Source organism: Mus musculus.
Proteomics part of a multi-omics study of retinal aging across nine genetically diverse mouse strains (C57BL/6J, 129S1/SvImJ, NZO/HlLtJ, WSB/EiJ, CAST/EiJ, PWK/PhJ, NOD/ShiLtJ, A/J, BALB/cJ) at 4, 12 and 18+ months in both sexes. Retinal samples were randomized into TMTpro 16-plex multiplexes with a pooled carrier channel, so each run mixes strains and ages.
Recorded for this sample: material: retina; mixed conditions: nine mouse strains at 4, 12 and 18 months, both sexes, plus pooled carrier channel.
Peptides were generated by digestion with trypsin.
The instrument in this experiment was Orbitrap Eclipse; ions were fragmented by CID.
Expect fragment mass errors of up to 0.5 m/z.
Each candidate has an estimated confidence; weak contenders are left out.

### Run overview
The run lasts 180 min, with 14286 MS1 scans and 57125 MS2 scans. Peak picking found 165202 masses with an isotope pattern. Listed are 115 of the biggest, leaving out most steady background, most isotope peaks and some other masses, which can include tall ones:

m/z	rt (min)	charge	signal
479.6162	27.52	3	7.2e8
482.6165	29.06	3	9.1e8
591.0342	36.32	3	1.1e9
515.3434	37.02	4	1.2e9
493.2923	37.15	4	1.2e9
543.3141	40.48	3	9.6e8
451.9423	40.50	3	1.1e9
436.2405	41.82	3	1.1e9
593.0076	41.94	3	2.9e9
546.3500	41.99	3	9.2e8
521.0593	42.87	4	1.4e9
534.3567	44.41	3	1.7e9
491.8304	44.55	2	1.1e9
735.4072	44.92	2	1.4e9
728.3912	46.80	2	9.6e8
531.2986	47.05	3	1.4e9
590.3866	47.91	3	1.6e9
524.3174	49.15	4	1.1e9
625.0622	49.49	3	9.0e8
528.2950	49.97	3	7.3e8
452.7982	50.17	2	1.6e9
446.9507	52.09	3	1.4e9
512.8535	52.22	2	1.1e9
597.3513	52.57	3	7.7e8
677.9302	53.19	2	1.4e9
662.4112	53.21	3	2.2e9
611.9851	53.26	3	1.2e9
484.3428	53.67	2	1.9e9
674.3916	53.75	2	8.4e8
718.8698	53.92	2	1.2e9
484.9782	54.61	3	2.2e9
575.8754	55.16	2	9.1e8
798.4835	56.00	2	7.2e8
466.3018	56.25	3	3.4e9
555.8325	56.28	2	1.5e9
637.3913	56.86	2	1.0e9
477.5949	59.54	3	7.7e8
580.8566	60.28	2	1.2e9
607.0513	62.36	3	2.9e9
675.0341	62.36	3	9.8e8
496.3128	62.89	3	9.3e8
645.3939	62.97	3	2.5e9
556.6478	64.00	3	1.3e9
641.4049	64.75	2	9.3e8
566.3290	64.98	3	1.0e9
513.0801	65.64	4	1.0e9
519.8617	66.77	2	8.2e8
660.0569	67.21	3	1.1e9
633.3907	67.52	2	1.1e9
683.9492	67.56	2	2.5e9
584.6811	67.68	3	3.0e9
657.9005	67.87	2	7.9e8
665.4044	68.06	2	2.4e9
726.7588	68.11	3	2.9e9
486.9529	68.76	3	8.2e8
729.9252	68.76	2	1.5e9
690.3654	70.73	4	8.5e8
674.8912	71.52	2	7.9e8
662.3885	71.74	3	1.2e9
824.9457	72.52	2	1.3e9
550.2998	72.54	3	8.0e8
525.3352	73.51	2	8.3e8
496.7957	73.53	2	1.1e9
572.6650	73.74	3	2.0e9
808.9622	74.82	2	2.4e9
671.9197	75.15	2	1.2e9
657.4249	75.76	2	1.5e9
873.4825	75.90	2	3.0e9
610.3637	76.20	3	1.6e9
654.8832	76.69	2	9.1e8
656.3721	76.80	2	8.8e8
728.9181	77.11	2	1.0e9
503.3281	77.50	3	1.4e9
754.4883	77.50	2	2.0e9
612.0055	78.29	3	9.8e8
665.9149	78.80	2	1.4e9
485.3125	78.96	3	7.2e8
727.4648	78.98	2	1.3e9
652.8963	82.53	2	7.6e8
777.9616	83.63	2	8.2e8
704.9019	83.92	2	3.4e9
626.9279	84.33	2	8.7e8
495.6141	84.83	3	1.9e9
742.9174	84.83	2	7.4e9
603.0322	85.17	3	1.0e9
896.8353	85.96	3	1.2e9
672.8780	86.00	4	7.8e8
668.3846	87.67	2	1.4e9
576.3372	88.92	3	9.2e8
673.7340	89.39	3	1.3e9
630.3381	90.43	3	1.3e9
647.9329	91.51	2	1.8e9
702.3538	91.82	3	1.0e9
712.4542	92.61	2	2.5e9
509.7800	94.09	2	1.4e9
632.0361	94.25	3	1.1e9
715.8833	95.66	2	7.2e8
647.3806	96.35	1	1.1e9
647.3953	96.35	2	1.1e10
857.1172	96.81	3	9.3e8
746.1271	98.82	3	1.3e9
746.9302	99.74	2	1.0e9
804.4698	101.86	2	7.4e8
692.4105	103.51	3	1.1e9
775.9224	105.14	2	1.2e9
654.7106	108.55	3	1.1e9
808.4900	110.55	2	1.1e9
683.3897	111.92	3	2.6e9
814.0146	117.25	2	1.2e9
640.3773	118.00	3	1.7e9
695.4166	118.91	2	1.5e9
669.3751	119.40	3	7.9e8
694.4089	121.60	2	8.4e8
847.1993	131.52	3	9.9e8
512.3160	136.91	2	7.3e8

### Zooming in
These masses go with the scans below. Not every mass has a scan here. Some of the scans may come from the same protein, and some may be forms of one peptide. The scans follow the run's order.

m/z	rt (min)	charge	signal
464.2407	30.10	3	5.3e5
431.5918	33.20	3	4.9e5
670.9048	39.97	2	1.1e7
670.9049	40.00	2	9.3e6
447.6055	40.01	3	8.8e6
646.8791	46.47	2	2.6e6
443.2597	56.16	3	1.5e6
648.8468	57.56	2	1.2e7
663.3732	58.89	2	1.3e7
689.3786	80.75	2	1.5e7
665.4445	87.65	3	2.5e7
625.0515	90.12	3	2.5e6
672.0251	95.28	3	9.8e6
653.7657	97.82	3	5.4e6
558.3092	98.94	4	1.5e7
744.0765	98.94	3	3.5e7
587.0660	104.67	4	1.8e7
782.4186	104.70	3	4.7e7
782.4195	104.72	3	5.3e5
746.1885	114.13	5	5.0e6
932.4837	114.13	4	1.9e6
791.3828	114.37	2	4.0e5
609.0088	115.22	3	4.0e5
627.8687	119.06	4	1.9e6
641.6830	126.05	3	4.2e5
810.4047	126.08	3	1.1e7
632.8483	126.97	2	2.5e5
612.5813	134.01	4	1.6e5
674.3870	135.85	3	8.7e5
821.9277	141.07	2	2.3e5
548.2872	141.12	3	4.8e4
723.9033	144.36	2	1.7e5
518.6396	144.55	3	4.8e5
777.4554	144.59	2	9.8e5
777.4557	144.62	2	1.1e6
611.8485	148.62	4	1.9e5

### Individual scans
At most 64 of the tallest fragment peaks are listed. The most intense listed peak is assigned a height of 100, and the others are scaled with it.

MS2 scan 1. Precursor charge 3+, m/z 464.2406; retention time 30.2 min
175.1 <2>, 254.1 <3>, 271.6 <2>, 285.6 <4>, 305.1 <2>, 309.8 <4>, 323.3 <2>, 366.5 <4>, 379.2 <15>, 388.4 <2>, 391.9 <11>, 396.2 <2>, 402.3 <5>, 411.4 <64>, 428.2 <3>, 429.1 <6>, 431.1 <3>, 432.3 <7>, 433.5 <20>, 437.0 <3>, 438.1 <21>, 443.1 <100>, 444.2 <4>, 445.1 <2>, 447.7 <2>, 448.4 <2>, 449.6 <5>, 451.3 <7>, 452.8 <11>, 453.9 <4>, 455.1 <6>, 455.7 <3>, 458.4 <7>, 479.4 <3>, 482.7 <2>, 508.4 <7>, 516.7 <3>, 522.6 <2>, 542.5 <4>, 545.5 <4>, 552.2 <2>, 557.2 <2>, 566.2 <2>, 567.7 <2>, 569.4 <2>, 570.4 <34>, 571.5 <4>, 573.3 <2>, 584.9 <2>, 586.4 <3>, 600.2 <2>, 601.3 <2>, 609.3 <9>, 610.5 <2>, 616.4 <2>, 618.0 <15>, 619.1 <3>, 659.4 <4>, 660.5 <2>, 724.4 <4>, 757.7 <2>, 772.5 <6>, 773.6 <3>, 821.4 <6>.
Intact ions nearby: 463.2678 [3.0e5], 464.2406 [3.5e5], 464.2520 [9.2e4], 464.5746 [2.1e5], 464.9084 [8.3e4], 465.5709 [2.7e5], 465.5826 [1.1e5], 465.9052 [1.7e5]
Candidate sequences:
#1 [TMTpro]-QHPDM[Oxidation]SVTR: confident
Marked peaks: 391.9 b4^2; 411.4 y7^2; 570.4 b2; 571.5 b2 M+1; 609.3 y5; 724.4 y6; 821.4 y7

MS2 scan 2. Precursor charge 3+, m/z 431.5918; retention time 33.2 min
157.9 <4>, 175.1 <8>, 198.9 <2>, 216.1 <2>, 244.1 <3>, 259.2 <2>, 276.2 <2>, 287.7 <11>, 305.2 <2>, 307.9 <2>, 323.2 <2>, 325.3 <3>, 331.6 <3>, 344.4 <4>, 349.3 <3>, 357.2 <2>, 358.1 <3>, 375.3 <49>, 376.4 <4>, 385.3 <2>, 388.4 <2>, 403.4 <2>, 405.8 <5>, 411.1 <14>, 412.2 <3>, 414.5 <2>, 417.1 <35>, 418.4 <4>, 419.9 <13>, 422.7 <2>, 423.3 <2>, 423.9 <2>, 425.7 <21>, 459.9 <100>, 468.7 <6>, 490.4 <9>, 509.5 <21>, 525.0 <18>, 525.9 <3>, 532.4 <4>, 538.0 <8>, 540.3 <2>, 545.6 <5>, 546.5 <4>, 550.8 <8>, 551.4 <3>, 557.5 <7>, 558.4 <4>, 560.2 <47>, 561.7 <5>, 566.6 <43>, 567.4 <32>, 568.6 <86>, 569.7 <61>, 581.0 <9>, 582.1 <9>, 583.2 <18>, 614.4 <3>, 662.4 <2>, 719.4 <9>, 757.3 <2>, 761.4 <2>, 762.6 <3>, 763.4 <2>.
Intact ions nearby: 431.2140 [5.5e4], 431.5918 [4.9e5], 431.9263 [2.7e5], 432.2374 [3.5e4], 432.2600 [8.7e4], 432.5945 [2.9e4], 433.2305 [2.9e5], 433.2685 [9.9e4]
Candidate sequences:
#1 [TMTpro]-LRGTADVTR: confident
Marked peaks: 175.1 y1; 259.2 y2-NH3; 287.7 b2^2; 375.3 y3; 376.4 y3 M+1; 418.4 b1; 425.7 prec-H2O^3; 459.9 b6^2; 490.4 y4; 509.5 b7^2; 560.2 b8^2; 614.4 b3-NH3; 662.4 y6; 719.4 y7

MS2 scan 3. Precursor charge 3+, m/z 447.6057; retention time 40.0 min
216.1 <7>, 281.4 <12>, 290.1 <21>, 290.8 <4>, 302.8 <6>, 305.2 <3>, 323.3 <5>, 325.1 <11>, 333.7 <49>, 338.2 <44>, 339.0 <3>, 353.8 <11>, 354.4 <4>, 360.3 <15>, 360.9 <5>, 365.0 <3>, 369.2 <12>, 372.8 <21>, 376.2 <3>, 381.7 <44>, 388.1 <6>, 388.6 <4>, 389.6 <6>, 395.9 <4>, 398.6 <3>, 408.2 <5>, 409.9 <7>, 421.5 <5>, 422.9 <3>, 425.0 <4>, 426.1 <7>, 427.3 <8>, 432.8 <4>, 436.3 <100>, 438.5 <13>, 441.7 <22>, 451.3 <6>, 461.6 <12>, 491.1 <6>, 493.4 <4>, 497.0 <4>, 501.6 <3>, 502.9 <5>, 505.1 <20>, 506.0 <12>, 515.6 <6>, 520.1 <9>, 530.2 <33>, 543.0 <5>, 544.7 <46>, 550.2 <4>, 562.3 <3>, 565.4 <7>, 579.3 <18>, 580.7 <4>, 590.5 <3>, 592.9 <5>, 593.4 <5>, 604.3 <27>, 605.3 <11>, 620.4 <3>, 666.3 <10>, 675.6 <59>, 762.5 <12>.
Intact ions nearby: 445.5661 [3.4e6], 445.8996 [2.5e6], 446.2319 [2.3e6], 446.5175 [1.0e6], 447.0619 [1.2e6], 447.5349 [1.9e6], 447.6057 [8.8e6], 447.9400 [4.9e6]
Candidate sequences:
#1 [TMTpro]-AEVASQK[TMTpro]: confident
Marked peaks: 290.1 y2^2; 333.7 y3^2; 338.2 b4^2; 360.3 y4-H2O^2; 369.2 y4^2; 372.8 b5-H2O^2; 376.2 b1; 381.7 b5^2; 441.7 prec-H2O^3; 451.3 y1; 505.1 b2; 579.3 y2; 604.3 b3; 605.3 b3 M+1; 666.3 y3; 675.6 b4; 762.5 b5

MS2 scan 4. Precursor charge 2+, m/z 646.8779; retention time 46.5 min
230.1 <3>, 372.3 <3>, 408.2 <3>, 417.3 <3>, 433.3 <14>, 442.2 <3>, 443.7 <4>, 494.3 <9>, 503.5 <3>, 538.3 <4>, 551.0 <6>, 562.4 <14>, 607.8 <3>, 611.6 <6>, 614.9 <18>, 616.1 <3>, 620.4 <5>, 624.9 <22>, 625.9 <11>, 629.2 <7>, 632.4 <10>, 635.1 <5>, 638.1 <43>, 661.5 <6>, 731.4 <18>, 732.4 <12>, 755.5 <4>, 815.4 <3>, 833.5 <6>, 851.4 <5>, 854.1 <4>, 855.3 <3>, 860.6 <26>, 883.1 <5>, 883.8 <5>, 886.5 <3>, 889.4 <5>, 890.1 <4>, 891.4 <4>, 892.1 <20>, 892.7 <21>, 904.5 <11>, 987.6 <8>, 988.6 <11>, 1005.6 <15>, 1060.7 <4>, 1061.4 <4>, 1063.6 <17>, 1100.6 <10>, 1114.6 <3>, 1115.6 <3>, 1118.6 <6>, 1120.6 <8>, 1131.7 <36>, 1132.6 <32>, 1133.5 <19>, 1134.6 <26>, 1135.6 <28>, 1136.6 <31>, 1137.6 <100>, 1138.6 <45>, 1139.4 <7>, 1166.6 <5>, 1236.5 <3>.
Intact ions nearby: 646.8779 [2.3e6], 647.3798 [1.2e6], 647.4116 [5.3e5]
Candidate sequences:
#1 [TMTpro]-QEVATATLR: confident
Marked peaks: 372.3 y3-NH3; 433.3 b1; 442.2 y4-H2O; 562.4 b2; 632.4 y6; 638.1 prec-H2O^2; 661.5 b3; 731.4 y7; 815.4 b5-H2O; 833.5 b5; 860.6 y8; 886.5 b6-H2O; 904.5 b6; 987.6 b7-H2O; 988.6 b7-NH3; 1005.6 b7; 1100.6 b8-H2O; 1118.6 b8

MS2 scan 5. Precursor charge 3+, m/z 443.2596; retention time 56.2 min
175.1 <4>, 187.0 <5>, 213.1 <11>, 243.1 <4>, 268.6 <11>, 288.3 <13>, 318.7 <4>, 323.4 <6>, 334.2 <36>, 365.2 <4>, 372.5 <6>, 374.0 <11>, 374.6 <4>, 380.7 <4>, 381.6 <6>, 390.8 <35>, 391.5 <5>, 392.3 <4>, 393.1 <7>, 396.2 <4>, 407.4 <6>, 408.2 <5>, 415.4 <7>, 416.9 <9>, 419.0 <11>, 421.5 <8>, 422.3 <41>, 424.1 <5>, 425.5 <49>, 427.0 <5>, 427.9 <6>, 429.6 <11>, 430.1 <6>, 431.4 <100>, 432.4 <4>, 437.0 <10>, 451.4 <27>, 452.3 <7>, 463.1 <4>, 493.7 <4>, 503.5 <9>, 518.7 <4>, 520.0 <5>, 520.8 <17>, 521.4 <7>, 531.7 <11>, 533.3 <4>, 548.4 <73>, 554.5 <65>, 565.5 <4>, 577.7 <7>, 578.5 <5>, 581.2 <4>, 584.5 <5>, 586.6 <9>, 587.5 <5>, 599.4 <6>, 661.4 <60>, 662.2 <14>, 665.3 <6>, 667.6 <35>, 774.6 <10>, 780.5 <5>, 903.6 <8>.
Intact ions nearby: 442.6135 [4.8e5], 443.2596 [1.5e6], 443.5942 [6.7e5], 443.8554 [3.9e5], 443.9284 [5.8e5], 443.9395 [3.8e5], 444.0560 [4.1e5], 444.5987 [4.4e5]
Candidate sequences:
#1 [TMTpro]-GGELLEHIR: confident
Marked peaks: 175.1 y1; 213.1 y3^2; 288.3 y2; 334.2 y5^2 or a1; 390.8 y6^2; 407.4 y3-H2O; 425.5 y3; 520.8 b7^2; 548.4 b3; 554.5 y4; 577.7 b8^2; 661.4 b4; 662.2 b4 M+1; 667.6 y5; 774.6 b5; 780.5 y6; 903.6 b6

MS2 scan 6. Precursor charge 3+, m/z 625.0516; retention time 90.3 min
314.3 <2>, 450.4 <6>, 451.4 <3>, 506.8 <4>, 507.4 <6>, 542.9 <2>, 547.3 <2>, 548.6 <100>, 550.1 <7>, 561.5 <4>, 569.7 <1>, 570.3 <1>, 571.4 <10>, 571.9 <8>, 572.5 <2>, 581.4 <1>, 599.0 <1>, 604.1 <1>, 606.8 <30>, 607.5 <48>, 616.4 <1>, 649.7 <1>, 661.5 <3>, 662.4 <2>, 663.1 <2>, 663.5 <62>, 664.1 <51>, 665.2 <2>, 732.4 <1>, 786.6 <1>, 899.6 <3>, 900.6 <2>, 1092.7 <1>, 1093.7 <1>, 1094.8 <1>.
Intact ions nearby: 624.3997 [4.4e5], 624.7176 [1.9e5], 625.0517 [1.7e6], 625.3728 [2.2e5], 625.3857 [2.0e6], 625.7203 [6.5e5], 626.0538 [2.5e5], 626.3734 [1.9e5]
Candidate sequences:
#1 [TMTpro]-GAQPQILEAIPK[TMTpro]: confident
Marked peaks: 450.4 b6^2; 506.8 b7^2; 548.6 y2; 561.5 b3; 571.4 b8^2; 606.8 b9^2; 661.5 y3; 662.4 y3 M+1; 663.5 b10^2; 899.6 b6; 900.6 b6 M+1

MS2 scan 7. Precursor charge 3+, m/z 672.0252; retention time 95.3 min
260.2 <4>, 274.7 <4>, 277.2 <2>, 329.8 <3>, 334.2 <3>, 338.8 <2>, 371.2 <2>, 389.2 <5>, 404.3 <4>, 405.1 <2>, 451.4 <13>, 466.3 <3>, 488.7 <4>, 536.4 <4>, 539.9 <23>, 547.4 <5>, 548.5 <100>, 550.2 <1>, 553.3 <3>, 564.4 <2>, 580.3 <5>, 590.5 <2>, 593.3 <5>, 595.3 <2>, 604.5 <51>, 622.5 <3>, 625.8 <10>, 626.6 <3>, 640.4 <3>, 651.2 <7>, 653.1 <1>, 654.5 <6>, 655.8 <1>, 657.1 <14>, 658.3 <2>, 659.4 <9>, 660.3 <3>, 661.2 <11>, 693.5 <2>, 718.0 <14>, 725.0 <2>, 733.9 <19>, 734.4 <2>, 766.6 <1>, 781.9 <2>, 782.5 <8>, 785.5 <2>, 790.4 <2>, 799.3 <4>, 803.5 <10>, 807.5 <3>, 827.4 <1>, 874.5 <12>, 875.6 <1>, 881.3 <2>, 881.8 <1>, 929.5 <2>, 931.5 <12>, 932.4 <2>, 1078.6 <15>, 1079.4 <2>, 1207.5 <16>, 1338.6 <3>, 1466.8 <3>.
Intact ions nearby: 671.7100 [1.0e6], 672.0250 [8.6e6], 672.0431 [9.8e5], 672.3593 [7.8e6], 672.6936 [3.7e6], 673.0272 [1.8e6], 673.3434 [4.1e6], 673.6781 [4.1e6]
Candidate sequences:
#1 [TMTpro]-TFSYAGFEMQPK[TMTpro]: confident
Marked peaks: 274.7 y2^2; 338.8 y3^2; 404.3 y4^2; 451.4 y1; 466.3 b6^2; 539.9 b7^2; 548.5 y2; 553.3 b2; 604.5 b8^2; 640.4 b3; 659.4 y3-NH3; 660.3 y3-NH3 M+1; 661.2 b9-H2O^2 or b9-NH3^2; 725.0 b10-H2O^2; 733.9 b10^2; 782.5 b11^2; 803.5 b4; 807.5 y4; 874.5 b5; 875.6 b5 M+1; 931.5 b6; 932.4 b6 M+1; 1078.6 b7; 1079.4 b7 M+1; 1338.6 b9; 1466.8 b10

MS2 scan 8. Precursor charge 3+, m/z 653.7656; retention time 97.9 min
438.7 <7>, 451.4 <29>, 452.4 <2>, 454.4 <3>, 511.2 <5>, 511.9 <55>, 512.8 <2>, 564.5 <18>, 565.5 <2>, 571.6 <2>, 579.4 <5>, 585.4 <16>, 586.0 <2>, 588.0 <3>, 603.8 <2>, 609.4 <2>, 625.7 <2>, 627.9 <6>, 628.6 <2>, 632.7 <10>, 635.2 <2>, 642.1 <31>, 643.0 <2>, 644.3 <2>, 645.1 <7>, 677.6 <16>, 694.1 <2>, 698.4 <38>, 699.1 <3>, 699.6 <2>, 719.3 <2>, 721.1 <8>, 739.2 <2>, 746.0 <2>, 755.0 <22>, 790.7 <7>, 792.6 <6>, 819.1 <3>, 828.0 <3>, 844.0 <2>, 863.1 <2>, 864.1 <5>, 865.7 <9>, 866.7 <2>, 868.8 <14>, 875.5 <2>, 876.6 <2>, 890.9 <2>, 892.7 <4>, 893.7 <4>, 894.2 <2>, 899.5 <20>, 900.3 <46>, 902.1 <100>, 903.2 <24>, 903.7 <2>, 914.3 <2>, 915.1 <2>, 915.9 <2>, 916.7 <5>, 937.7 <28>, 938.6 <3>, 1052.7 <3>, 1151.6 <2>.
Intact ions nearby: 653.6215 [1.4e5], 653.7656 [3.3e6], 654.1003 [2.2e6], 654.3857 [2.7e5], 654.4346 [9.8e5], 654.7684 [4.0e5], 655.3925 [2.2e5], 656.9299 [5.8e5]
Candidate sequences:
#1 [TMTpro]-AK[TMTpro]VDFILLK[TMTpro]: confident
Marked peaks: 451.4 y1; 452.4 y1 M+1; 454.4 b3^2; 511.9 b4^2; 564.5 y2; 565.5 y2 M+1; 585.4 b5^2; 642.1 b6^2; 677.6 y3; 698.4 b7^2; 755.0 b8^2; 790.7 y4; 792.6 y8^2; 937.7 y5; 938.6 y5 M+1; 1052.7 y6

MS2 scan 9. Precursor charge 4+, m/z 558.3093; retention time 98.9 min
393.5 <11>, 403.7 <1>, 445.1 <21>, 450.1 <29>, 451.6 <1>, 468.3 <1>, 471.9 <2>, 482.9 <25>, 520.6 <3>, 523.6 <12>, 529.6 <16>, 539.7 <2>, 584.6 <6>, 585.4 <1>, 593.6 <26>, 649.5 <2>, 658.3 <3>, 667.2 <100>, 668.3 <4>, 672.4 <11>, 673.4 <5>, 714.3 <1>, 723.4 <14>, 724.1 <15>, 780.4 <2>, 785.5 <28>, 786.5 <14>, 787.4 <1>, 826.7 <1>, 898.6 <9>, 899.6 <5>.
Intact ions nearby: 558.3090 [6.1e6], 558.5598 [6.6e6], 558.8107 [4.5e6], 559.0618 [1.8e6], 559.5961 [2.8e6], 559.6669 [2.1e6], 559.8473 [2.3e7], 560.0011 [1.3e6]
Candidate sequences:
#1 [TMTpro]-YFGLLFQDHPEQK[TMTpro]: confident
Marked peaks: 393.5 b4^2; 445.1 y8^3; 450.1 b5^2; 471.9 y5^2; 482.9 y9^3; 523.6 b6^2; 529.6 y6^2; 593.6 y7^2; 667.2 y8^2; 672.4 b3; 673.4 b3 M+1; 723.4 y9^2; 785.5 b4; 786.5 b4 M+1; 898.6 b5; 899.6 b5 M+1

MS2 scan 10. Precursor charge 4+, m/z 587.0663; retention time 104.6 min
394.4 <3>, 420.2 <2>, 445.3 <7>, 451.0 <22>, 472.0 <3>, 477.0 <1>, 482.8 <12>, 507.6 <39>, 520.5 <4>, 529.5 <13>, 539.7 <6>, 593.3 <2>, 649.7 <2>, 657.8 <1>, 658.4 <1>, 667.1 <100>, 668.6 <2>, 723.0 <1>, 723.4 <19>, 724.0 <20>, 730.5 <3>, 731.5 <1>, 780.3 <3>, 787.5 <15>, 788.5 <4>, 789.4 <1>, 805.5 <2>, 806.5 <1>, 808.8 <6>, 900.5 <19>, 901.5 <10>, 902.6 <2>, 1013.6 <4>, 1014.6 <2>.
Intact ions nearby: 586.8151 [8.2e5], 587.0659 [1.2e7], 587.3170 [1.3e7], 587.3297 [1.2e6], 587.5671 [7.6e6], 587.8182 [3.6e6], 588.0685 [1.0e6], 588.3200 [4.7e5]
Compared with scan 9, this peptide measures about 115.03 Da heavier. Shared peaks include scan 9's y5^2, y6^2, y7^2, y8^2, y8^3, y9^2 and y9^3. Shifted by that mass, divided by the ion's charge: scan 9's b4 to 900.5 (b5 here), b5 to 1013.6 (b6 here), b5^2 to 507.6 (b6^2 here).
Candidate sequences:
#1 [TMTpro]-DYFGLLFQDHPEQK[TMTpro]: confident
Marked peaks: 445.3 y8^3; 451.0 b5^2 or y1; 472.0 y5^2; 482.8 y9^3; 507.6 b6^2; 529.5 y6^2; 593.3 y7^2; 667.1 y8^2; 723.4 y9^2; 730.5 b3; 731.5 b3 M+1; 780.3 y10^2; 787.5 b4 or y4-H2O; 805.5 y4; 806.5 y4 M+1; 808.8 y11^2; 900.5 b5; 901.5 b5 M+1; 1013.6 b6; 1014.6 b6 M+1

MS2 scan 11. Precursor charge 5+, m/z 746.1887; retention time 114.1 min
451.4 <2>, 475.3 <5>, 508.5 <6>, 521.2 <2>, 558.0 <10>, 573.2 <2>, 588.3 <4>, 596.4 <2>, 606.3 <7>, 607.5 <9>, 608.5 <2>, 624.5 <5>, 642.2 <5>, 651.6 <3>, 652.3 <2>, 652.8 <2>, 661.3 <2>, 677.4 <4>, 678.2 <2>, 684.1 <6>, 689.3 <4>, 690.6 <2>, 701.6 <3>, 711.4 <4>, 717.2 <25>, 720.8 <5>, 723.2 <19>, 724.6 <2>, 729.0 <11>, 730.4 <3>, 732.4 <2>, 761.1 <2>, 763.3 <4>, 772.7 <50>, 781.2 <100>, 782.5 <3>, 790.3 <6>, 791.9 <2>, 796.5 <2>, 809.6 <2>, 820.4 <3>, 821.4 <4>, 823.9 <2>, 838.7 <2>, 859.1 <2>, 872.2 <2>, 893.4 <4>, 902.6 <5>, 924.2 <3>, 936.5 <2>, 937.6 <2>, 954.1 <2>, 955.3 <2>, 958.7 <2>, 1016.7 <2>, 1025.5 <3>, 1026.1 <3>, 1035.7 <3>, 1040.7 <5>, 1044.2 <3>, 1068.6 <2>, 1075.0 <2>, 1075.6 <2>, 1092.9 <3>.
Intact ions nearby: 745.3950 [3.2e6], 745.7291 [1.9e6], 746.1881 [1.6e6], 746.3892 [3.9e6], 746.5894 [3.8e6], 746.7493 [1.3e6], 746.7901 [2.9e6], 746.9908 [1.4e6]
Candidate sequences:
#1 [TMTpro]-SLDGAPIGVVDQSPPGEGSVPGPGVISYTTIQDGR: fairly confident
Marked peaks: 475.3 y4; 558.0 b9^2; 588.3 y5; 607.5 b10^2; 677.4 b4; 678.2 b4 M+1; 689.3 y6; 729.0 b12^2; 730.4 b5-H2O; 772.7 b13^2; 781.2 y15^2; 790.3 y7; 902.6 y18^2; 1044.2 y21^2

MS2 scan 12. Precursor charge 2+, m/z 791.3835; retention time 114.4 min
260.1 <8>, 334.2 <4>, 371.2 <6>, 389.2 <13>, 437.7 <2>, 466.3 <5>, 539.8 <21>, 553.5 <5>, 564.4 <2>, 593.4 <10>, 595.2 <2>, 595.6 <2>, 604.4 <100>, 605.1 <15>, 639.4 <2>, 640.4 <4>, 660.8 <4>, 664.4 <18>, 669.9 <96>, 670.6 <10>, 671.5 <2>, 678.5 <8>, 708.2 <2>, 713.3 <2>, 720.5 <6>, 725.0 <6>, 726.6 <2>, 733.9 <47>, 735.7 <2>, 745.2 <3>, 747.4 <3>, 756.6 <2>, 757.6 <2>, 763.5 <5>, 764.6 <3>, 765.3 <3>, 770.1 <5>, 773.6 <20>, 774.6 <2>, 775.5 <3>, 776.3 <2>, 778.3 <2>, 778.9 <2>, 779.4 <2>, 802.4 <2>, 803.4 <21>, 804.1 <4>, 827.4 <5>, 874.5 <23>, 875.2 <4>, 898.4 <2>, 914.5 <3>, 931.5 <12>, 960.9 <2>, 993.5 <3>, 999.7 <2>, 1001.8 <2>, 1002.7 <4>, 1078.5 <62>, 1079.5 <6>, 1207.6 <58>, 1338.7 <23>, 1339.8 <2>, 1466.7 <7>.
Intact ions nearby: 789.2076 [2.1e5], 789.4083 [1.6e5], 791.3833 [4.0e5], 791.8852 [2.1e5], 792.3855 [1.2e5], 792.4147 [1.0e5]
Relative to scan 7, the neutral mass is about 432.30 Da lighter. Shared peaks include that scan's b2, b3, b4, b5, b6, b7, b9 and b10.
Candidate sequences:
#1 [TMTpro]-TFSYAGFEMQP: confident
Marked peaks: 553.5 b2; 640.4 b3; 708.2 y6; 775.5 a4; 803.4 b4; 874.5 b5; 914.5 b6-NH3; 931.5 b6; 1078.5 b7; 1079.5 b7 M+1; 1207.6 b8; 1338.7 b9; 1339.8 b9 M+1; 1466.7 b10

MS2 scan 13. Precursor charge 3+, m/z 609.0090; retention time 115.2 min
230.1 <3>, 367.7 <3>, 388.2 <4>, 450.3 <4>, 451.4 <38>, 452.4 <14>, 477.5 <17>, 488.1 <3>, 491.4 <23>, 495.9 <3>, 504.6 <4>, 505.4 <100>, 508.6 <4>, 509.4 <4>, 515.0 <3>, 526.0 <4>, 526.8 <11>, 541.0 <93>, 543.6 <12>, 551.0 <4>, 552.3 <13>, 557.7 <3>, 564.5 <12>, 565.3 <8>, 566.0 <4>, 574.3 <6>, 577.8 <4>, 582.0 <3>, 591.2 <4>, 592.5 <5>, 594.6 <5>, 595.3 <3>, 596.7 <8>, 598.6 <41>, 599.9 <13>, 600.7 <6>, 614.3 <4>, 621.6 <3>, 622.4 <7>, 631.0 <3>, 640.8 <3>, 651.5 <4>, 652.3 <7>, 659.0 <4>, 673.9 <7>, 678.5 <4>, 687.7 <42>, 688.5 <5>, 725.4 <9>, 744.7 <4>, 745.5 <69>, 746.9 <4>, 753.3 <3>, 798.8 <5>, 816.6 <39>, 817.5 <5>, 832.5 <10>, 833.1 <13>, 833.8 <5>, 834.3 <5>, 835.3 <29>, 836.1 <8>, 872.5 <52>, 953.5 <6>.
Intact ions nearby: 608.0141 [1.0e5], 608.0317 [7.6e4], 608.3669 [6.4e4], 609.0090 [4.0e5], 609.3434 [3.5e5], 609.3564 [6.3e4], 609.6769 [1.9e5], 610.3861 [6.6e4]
Candidate sequences:
#1 [TMTpro]-FC[Carbamidomethyl]LFHAFFK[TMTpro]: confident
Marked peaks: 451.4 y1; 477.5 y5^2; 505.4 b5^2; 541.0 b6^2; 551.0 y6^2; 598.6 y2; 687.7 y8^2; 725.4 b3; 745.5 y3; 816.6 y4; 817.5 y4 M+1; 872.5 b4; 953.5 y5

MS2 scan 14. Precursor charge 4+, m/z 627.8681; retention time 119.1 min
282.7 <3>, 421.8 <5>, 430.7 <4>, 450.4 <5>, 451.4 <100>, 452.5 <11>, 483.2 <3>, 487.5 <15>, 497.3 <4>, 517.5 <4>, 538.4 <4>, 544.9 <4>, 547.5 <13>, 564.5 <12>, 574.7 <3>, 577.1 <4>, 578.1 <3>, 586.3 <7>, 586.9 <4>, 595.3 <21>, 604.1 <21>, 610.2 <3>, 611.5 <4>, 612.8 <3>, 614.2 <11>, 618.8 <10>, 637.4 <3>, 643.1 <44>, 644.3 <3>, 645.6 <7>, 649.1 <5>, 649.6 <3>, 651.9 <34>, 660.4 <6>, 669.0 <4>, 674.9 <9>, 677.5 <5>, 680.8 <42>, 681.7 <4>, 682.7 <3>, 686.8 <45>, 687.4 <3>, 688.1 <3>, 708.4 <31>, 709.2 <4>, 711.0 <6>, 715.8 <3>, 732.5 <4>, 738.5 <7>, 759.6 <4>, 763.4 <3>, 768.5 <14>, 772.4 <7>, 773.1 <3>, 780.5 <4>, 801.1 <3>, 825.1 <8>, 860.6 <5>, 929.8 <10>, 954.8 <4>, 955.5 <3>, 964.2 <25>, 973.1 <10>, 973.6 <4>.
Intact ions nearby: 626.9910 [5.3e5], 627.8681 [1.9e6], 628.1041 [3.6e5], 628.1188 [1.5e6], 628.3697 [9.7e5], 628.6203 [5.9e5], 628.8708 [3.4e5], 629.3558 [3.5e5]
Candidate sequences:
#1 [TMTpro]-VLQSQLDTLLQGQESIK[TMTpro]: confident
Marked peaks: 451.4 y1; 452.5 y1 M+1; 487.5 b6^2; 517.5 b2; 547.5 y2-NH3 or y7^2; 564.5 y2; 604.1 y8^2; 643.1 b9-H2O^2; 645.6 b3; 708.4 b10^2; 732.5 b4; 768.5 y11^2; 780.5 y4; 825.1 y12^2; 860.6 b5; 929.8 b14^2; 964.2 b15-H2O^2; 973.1 b15^2; 973.6 b6

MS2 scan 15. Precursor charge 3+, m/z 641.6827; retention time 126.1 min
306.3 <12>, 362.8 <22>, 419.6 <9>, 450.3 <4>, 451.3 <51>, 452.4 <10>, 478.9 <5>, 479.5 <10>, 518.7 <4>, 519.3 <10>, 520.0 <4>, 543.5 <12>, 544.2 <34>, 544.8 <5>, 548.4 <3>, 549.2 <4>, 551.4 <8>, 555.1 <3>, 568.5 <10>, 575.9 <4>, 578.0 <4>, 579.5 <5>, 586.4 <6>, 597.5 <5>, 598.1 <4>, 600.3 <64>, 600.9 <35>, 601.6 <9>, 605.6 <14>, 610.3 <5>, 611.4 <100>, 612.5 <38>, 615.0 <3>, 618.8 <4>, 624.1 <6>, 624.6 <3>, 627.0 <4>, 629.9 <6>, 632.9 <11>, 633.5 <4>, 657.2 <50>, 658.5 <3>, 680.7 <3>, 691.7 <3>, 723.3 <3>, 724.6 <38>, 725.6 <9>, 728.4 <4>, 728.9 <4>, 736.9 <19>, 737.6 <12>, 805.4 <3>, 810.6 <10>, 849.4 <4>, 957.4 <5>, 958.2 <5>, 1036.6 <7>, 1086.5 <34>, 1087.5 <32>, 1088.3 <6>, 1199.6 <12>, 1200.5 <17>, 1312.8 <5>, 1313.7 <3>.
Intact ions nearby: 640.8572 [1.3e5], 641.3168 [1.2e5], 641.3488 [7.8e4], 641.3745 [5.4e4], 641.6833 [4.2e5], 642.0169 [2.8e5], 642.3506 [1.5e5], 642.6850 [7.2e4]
Candidate sequences:
#1 [TMTpro]-FWDGFEIIC[Carbamidomethyl]K[TMTpro]: confident
Marked peaks: 306.3 y2^2; 362.8 y3^2; 419.6 y4^2; 451.3 y1; 479.5 b5^2; 544.2 b6^2; 600.3 b7^2; 611.4 y2; 612.5 y2 M+1; 657.2 b8^2; 724.6 y3; 725.6 y3 M+1; 736.9 b9^2 or y9^2; 810.6 b4; 957.4 b5; 1086.5 b6; 1199.6 b7; 1312.8 b8; 1313.7 b8 M+1

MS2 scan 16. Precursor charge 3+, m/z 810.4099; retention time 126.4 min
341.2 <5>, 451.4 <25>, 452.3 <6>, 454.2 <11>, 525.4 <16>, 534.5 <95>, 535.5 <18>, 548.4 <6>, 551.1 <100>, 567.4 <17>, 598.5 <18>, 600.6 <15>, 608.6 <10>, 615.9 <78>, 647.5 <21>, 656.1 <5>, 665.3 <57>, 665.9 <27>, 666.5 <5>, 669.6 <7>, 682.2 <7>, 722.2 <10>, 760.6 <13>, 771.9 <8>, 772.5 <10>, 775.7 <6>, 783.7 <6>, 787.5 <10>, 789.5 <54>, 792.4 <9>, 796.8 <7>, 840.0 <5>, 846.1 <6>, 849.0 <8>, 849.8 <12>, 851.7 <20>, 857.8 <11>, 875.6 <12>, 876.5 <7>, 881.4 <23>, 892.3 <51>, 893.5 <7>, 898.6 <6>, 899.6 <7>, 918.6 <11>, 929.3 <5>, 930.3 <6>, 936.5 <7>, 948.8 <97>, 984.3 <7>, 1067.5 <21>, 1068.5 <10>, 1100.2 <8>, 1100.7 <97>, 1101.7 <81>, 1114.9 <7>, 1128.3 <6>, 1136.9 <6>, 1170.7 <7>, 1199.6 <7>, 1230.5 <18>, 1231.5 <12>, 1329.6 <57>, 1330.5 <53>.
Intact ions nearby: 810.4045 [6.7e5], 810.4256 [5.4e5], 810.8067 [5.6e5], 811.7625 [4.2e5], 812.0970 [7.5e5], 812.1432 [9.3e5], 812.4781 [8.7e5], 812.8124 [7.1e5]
Candidate sequences:
#1 [TMTpro]-WN[Deamidated]GEGSMYVPQDLLPVYR: fairly confident
Marked peaks: 534.5 y4; 535.5 y4 M+1; 551.1 y9^2; 600.6 y10^2; 615.9 b8^2; 647.5 y5; 665.3 b9^2; 682.2 y11^2; 760.6 y6; 792.4 b4; 875.6 y7; 876.5 y7 M+1; 892.3 b13^2; 918.6 b6-H2O; 936.5 b6; 948.8 b14^2; 1067.5 b7; 1068.5 b7 M+1; 1100.7 y9; 1101.7 y9 M+1; 1128.3 b17^2; 1230.5 b8; 1231.5 b8 M+1; 1329.6 b9; 1330.5 b9 M+1

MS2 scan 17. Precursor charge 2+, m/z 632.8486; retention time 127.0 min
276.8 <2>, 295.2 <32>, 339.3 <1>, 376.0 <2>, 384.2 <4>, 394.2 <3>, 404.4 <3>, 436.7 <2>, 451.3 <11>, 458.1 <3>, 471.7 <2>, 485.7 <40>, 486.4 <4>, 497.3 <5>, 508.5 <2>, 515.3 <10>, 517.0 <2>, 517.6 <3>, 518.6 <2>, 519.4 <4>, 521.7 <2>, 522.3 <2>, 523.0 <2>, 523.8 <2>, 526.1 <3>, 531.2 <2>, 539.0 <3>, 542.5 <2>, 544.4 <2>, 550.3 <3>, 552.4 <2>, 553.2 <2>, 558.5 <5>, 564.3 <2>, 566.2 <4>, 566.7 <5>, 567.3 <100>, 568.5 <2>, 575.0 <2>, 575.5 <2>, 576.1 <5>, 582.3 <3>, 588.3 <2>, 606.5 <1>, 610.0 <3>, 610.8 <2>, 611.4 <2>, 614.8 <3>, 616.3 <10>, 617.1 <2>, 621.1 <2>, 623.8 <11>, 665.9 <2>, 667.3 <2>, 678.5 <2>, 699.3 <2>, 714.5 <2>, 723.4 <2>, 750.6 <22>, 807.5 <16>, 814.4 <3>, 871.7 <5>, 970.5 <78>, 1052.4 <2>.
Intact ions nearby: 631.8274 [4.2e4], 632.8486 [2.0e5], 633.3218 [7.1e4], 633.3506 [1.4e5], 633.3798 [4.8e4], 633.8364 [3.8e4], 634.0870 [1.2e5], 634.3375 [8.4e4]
Candidate sequences:
#1 [TMTpro]-NFAIGYYL: fairly confident
Marked peaks: 295.2 y2; 458.1 y3; 497.3 y4-H2O; 515.3 y4; 566.2 b2; 623.8 prec-H2O^2; 750.6 b4; 807.5 b5; 970.5 b6

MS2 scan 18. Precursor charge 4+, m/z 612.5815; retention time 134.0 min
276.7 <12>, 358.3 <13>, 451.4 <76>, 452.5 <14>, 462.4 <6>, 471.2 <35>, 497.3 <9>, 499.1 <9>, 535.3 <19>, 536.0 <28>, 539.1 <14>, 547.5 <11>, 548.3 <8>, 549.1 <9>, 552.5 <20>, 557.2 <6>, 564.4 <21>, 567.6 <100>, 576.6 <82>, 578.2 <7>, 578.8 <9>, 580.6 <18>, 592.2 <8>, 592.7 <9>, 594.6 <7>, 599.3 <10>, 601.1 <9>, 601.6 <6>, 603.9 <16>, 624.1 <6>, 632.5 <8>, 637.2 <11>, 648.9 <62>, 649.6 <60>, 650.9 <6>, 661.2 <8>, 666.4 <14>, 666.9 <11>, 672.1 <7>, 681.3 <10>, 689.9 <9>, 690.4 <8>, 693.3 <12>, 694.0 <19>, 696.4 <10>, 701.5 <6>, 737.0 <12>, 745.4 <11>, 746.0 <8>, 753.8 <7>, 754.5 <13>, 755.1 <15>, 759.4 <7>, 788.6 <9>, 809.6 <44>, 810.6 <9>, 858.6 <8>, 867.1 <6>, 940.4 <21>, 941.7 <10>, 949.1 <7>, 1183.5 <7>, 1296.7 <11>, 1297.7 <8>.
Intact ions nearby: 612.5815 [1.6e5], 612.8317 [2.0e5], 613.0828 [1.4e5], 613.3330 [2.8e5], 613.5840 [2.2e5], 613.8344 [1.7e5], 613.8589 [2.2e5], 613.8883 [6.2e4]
Candidate sequences:
#1 [TMTpro]-FEDLMENLPLPEYTK[TMTpro]: confident
Marked peaks: 358.3 y3^2; 451.4 y1; 452.5 y1 M+1; 471.2 b5^2 or y5^2; 552.5 y2; 567.6 y7-H2O^2; 576.6 y7^2; 592.7 b7^2; 624.1 y8-H2O^2; 648.9 b8^2; 689.9 y9^2; 696.4 b3; 809.6 b4; 810.6 b4 M+1; 867.1 b12^2; 940.4 b5; 941.7 y5; 1296.7 b8; 1297.7 b8 M+1

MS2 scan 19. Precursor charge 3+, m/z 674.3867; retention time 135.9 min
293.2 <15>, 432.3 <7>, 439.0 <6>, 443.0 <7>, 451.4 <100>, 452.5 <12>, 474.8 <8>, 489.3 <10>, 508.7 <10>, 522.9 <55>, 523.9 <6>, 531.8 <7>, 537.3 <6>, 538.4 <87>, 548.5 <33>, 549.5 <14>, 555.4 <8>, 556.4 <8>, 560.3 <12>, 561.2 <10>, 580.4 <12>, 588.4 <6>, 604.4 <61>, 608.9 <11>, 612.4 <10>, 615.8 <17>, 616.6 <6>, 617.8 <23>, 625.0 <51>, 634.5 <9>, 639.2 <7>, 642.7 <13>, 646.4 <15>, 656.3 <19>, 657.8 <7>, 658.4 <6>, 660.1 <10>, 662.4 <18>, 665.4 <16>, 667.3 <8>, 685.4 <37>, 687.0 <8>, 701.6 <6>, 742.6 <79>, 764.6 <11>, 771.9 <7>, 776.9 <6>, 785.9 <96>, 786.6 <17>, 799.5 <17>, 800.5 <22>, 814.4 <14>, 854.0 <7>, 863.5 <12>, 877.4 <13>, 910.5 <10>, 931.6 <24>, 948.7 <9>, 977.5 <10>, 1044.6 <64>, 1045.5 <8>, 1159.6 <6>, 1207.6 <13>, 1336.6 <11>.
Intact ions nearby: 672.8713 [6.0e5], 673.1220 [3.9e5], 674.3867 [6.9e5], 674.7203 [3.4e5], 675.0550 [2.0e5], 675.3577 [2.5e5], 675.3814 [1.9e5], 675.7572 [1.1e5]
Candidate sequences:
#1 [TMTpro]-LGLLDDIYEFSK[TMTpro]: confident
Marked peaks: 451.4 y1; 452.5 y1 M+1; 489.3 y5^2; 522.9 b7^2; 538.4 y2; 588.4 b3; 604.4 b8^2; 660.1 b9-H2O^2; 667.3 y3-H2O; 685.4 y3; 701.6 b4; 742.6 b10^2; 776.9 b11-H2O^2; 785.9 b11^2; 814.4 y4; 931.6 b6; 977.5 y5; 1044.6 b7; 1045.5 b7 M+1; 1207.6 b8; 1336.6 b9

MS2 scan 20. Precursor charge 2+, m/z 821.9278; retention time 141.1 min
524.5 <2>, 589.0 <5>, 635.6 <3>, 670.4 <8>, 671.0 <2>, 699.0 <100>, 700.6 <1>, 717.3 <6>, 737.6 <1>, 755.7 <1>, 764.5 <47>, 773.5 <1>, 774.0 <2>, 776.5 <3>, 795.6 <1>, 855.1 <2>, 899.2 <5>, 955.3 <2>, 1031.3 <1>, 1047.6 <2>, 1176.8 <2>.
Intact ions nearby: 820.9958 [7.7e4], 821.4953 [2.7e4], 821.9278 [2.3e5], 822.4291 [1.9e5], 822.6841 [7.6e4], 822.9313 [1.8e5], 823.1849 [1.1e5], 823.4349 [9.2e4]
Candidate sequences:
#1 [TMTpro]-WTAISALEYGMP: fairly confident
Marked peaks: 635.6 a3; 776.5 b4; 1047.6 b7; 1176.8 b8

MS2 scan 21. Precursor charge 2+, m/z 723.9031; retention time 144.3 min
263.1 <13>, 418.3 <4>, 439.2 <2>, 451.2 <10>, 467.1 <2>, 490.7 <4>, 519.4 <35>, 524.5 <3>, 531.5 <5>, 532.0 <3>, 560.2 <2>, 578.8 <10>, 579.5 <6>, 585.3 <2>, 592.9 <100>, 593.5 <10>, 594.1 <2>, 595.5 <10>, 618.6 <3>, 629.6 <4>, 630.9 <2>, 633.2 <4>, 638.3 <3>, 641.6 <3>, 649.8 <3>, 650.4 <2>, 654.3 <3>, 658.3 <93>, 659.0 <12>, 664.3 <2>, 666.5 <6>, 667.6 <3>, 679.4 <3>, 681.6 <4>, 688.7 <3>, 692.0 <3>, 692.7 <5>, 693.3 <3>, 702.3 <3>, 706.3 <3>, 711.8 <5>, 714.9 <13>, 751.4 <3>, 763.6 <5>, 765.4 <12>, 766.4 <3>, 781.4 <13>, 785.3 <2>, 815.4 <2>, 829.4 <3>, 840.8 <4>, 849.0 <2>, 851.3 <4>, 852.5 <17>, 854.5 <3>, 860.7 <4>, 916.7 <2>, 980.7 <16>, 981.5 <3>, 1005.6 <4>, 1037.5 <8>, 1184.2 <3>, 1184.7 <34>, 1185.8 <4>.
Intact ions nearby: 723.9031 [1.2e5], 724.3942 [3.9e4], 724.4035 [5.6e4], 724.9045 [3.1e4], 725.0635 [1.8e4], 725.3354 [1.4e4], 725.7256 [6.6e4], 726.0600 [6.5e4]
Candidate sequences:
#1 [TMTpro]-IISYAQGFML: confident
Marked peaks: 263.1 y2; 418.3 b1; 531.5 b2; 595.5 y5; 618.6 b3; 666.5 y6; 667.6 y6 M+1; 714.9 prec-H2O^2; 763.6 b4-H2O; 781.4 b4; 829.4 y7; 852.5 b5; 980.7 b6; 981.5 b6 M+1; 1037.5 b7; 1184.7 b8; 1185.8 b8 M+1

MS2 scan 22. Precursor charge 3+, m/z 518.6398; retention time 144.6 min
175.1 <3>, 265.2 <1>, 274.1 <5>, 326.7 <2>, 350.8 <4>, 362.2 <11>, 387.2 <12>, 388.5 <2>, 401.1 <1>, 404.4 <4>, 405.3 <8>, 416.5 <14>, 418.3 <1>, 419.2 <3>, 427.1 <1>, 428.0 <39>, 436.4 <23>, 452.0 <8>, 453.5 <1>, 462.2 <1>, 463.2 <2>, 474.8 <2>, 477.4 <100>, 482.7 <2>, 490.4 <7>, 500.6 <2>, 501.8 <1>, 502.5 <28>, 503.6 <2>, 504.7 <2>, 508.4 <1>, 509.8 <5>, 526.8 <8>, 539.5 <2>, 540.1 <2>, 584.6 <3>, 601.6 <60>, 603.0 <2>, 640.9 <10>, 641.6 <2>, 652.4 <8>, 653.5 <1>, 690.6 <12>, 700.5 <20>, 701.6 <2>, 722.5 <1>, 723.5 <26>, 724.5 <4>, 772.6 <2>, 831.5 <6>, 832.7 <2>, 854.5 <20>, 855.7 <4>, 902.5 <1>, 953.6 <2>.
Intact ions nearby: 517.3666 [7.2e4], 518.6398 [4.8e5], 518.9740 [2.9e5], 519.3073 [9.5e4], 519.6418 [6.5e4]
Candidate sequences:
#1 [TMTpro]-SFLAMVVDIVR: confident
Marked peaks: 175.1 y1; 274.1 y2; 350.8 y6^2; 362.2 b4^2; 387.2 y3; 416.5 y7^2; 428.0 b5^2; 452.0 y8^2; 477.4 b6^2; 502.5 y4; 503.6 y4 M+1; 526.8 b7^2; 539.5 b2; 584.6 b8^2; 601.6 y5; 640.9 b9^2; 652.4 b3; 653.5 b3 M+1; 690.6 b10^2; 700.5 y6; 701.6 y6 M+1; 723.5 b4; 724.5 b4 M+1; 831.5 y7; 832.7 y7 M+1; 854.5 b5; 855.7 b5 M+1; 902.5 y8; 953.6 b6

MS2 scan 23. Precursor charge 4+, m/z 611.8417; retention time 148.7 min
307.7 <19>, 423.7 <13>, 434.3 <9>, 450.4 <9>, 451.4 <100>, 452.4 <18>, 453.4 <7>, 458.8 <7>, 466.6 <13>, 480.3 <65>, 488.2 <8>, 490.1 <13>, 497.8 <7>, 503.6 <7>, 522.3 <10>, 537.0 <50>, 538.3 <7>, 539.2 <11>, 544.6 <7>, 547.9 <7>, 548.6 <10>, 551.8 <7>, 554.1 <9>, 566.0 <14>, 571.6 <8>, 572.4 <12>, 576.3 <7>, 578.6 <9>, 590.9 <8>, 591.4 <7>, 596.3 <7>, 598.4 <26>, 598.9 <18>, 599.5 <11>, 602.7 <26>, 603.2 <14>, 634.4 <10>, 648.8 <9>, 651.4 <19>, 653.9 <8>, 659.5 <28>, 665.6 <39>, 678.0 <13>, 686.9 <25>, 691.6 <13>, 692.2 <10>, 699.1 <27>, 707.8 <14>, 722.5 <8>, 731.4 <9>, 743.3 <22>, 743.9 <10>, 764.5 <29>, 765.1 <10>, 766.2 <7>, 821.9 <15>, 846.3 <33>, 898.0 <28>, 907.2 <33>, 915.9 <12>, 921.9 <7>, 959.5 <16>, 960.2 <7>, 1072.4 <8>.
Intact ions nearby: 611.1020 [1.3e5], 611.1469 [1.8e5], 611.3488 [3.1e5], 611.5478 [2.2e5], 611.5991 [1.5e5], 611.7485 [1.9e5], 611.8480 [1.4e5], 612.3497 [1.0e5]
Candidate sequences:
#1 [TMTpro]-EPAEDILQTLLDSTYK[TMTpro]: confident
Marked peaks: 434.3 b1; 451.4 y1; 452.4 y1 M+1; 480.3 b6^2; 537.0 b7^2; 572.4 y7^2; 596.3 y2-H2O; 651.4 b9^2; 686.9 y9^2; 699.1 b10-H2O^2; 707.8 b10^2; 731.4 b4; 743.9 y10^2; 764.5 b11^2; 821.9 b12^2; 846.3 b5; 907.2 b14-H2O^2; 915.9 b14^2; 921.9 y13^2; 959.5 b6

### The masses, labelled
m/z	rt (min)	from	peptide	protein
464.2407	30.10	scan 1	[TMTpro]-QHPDM[Oxidation]SVTR	Epb41l2
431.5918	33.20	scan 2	[TMTpro]-LRGTADVTR	Slc2a1
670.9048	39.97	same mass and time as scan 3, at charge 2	[TMTpro]-AEVASQK[TMTpro]	Epb41l2
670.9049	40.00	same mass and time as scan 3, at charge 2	[TMTpro]-AEVASQK[TMTpro]	Epb41l2
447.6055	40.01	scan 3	[TMTpro]-AEVASQK[TMTpro]	Epb41l2
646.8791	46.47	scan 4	[TMTpro]-QEVATATLR	Samd11
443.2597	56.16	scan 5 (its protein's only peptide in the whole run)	[TMTpro]-GGELLEHIR	Rps6ka4 (rests on one peptide)
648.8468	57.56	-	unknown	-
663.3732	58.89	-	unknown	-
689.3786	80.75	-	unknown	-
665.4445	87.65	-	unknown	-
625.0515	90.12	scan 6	[TMTpro]-GAQPQILEAIPK[TMTpro]	Erich5
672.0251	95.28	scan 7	[TMTpro]-TFSYAGFEMQPK[TMTpro]	Cct7
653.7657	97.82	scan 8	[TMTpro]-AK[TMTpro]VDFILLK[TMTpro]	Tnr
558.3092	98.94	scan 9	[TMTpro]-YFGLLFQDHPEQK[TMTpro]	Epb41l2
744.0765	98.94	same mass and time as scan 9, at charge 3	[TMTpro]-YFGLLFQDHPEQK[TMTpro]	Epb41l2
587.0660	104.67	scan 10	[TMTpro]-DYFGLLFQDHPEQK[TMTpro]	Epb41l2
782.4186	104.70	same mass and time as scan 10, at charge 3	[TMTpro]-DYFGLLFQDHPEQK[TMTpro]	Epb41l2
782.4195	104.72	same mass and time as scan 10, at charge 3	[TMTpro]-DYFGLLFQDHPEQK[TMTpro]	Epb41l2
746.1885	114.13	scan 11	[TMTpro]-SLDGAPIGVVDQSPPGEGSVPGPGVISYTTIQDGR	Epb41l2
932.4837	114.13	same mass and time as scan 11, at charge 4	[TMTpro]-SLDGAPIGVVDQSPPGEGSVPGPGVISYTTIQDGR	Epb41l2
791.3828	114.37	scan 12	[TMTpro]-TFSYAGFEMQP	Cct7
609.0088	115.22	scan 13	[TMTpro]-FC[Carbamidomethyl]LFHAFFK[TMTpro]	Mybbp1a
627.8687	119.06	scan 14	[TMTpro]-VLQSQLDTLLQGQESIK[TMTpro]	Trim2
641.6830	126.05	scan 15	[TMTpro]-FWDGFEIIC[Carbamidomethyl]K[TMTpro]	Kdm3b
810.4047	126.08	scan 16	[TMTpro]-WN[Deamidated]GEGSMYVPQDLLPVYR	Pdxk
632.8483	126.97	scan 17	[TMTpro]-NFAIGYYL	Gls
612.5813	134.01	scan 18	[TMTpro]-FEDLMENLPLPEYTK[TMTpro]	Kdm3b
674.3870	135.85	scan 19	[TMTpro]-LGLLDDIYEFSK[TMTpro]	Ndufs2
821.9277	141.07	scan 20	[TMTpro]-WTAISALEYGMP	Pgd
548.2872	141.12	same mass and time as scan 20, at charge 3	[TMTpro]-WTAISALEYGMP	Pgd
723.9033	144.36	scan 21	[TMTpro]-IISYAQGFML	Pgd
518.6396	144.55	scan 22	[TMTpro]-SFLAMVVDIVR	Pdxk
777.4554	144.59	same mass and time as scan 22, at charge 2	[TMTpro]-SFLAMVVDIVR	Pdxk
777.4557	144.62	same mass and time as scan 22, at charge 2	[TMTpro]-SFLAMVVDIVR	Pdxk
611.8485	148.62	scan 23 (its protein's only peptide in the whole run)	[TMTpro]-EPAEDILQTLLDSTYK[TMTpro]	Cyp51a1 (rests on one peptide)

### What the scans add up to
- Scans 1, 3, 9, 10 and 11: 5 peptides of Band 4.1-like protein 2 (Epb41l2, O70318). These scans cover residues 197-203, 250-263, 543-577 and 965-973 of its 988 residues.
- Scans 7 and 12: 2 peptides of T-complex protein 1 subunit eta (Cct7, P80313). These scans cover residues 219-230 of its 544 residues.
- Scans 15 and 18: 2 peptides of Lysine-specific demethylase 3B (Kdm3b, Q6ZPY7). These scans cover residues 1463-1472 and 1503-1517 of its 1762 residues.
- Scans 16 and 22: 2 peptides of Pyridoxal kinase (Pdxk, Q8K183). These scans cover residues 89-99 and 120-137 of its 312 residues.
- Scans 20 and 21: 2 peptides of 6-phosphogluconate dehydrogenase, decarboxylating (Pgd, Q9DCD0). These scans cover residues 266-277 and 332-341 of its 483 residues.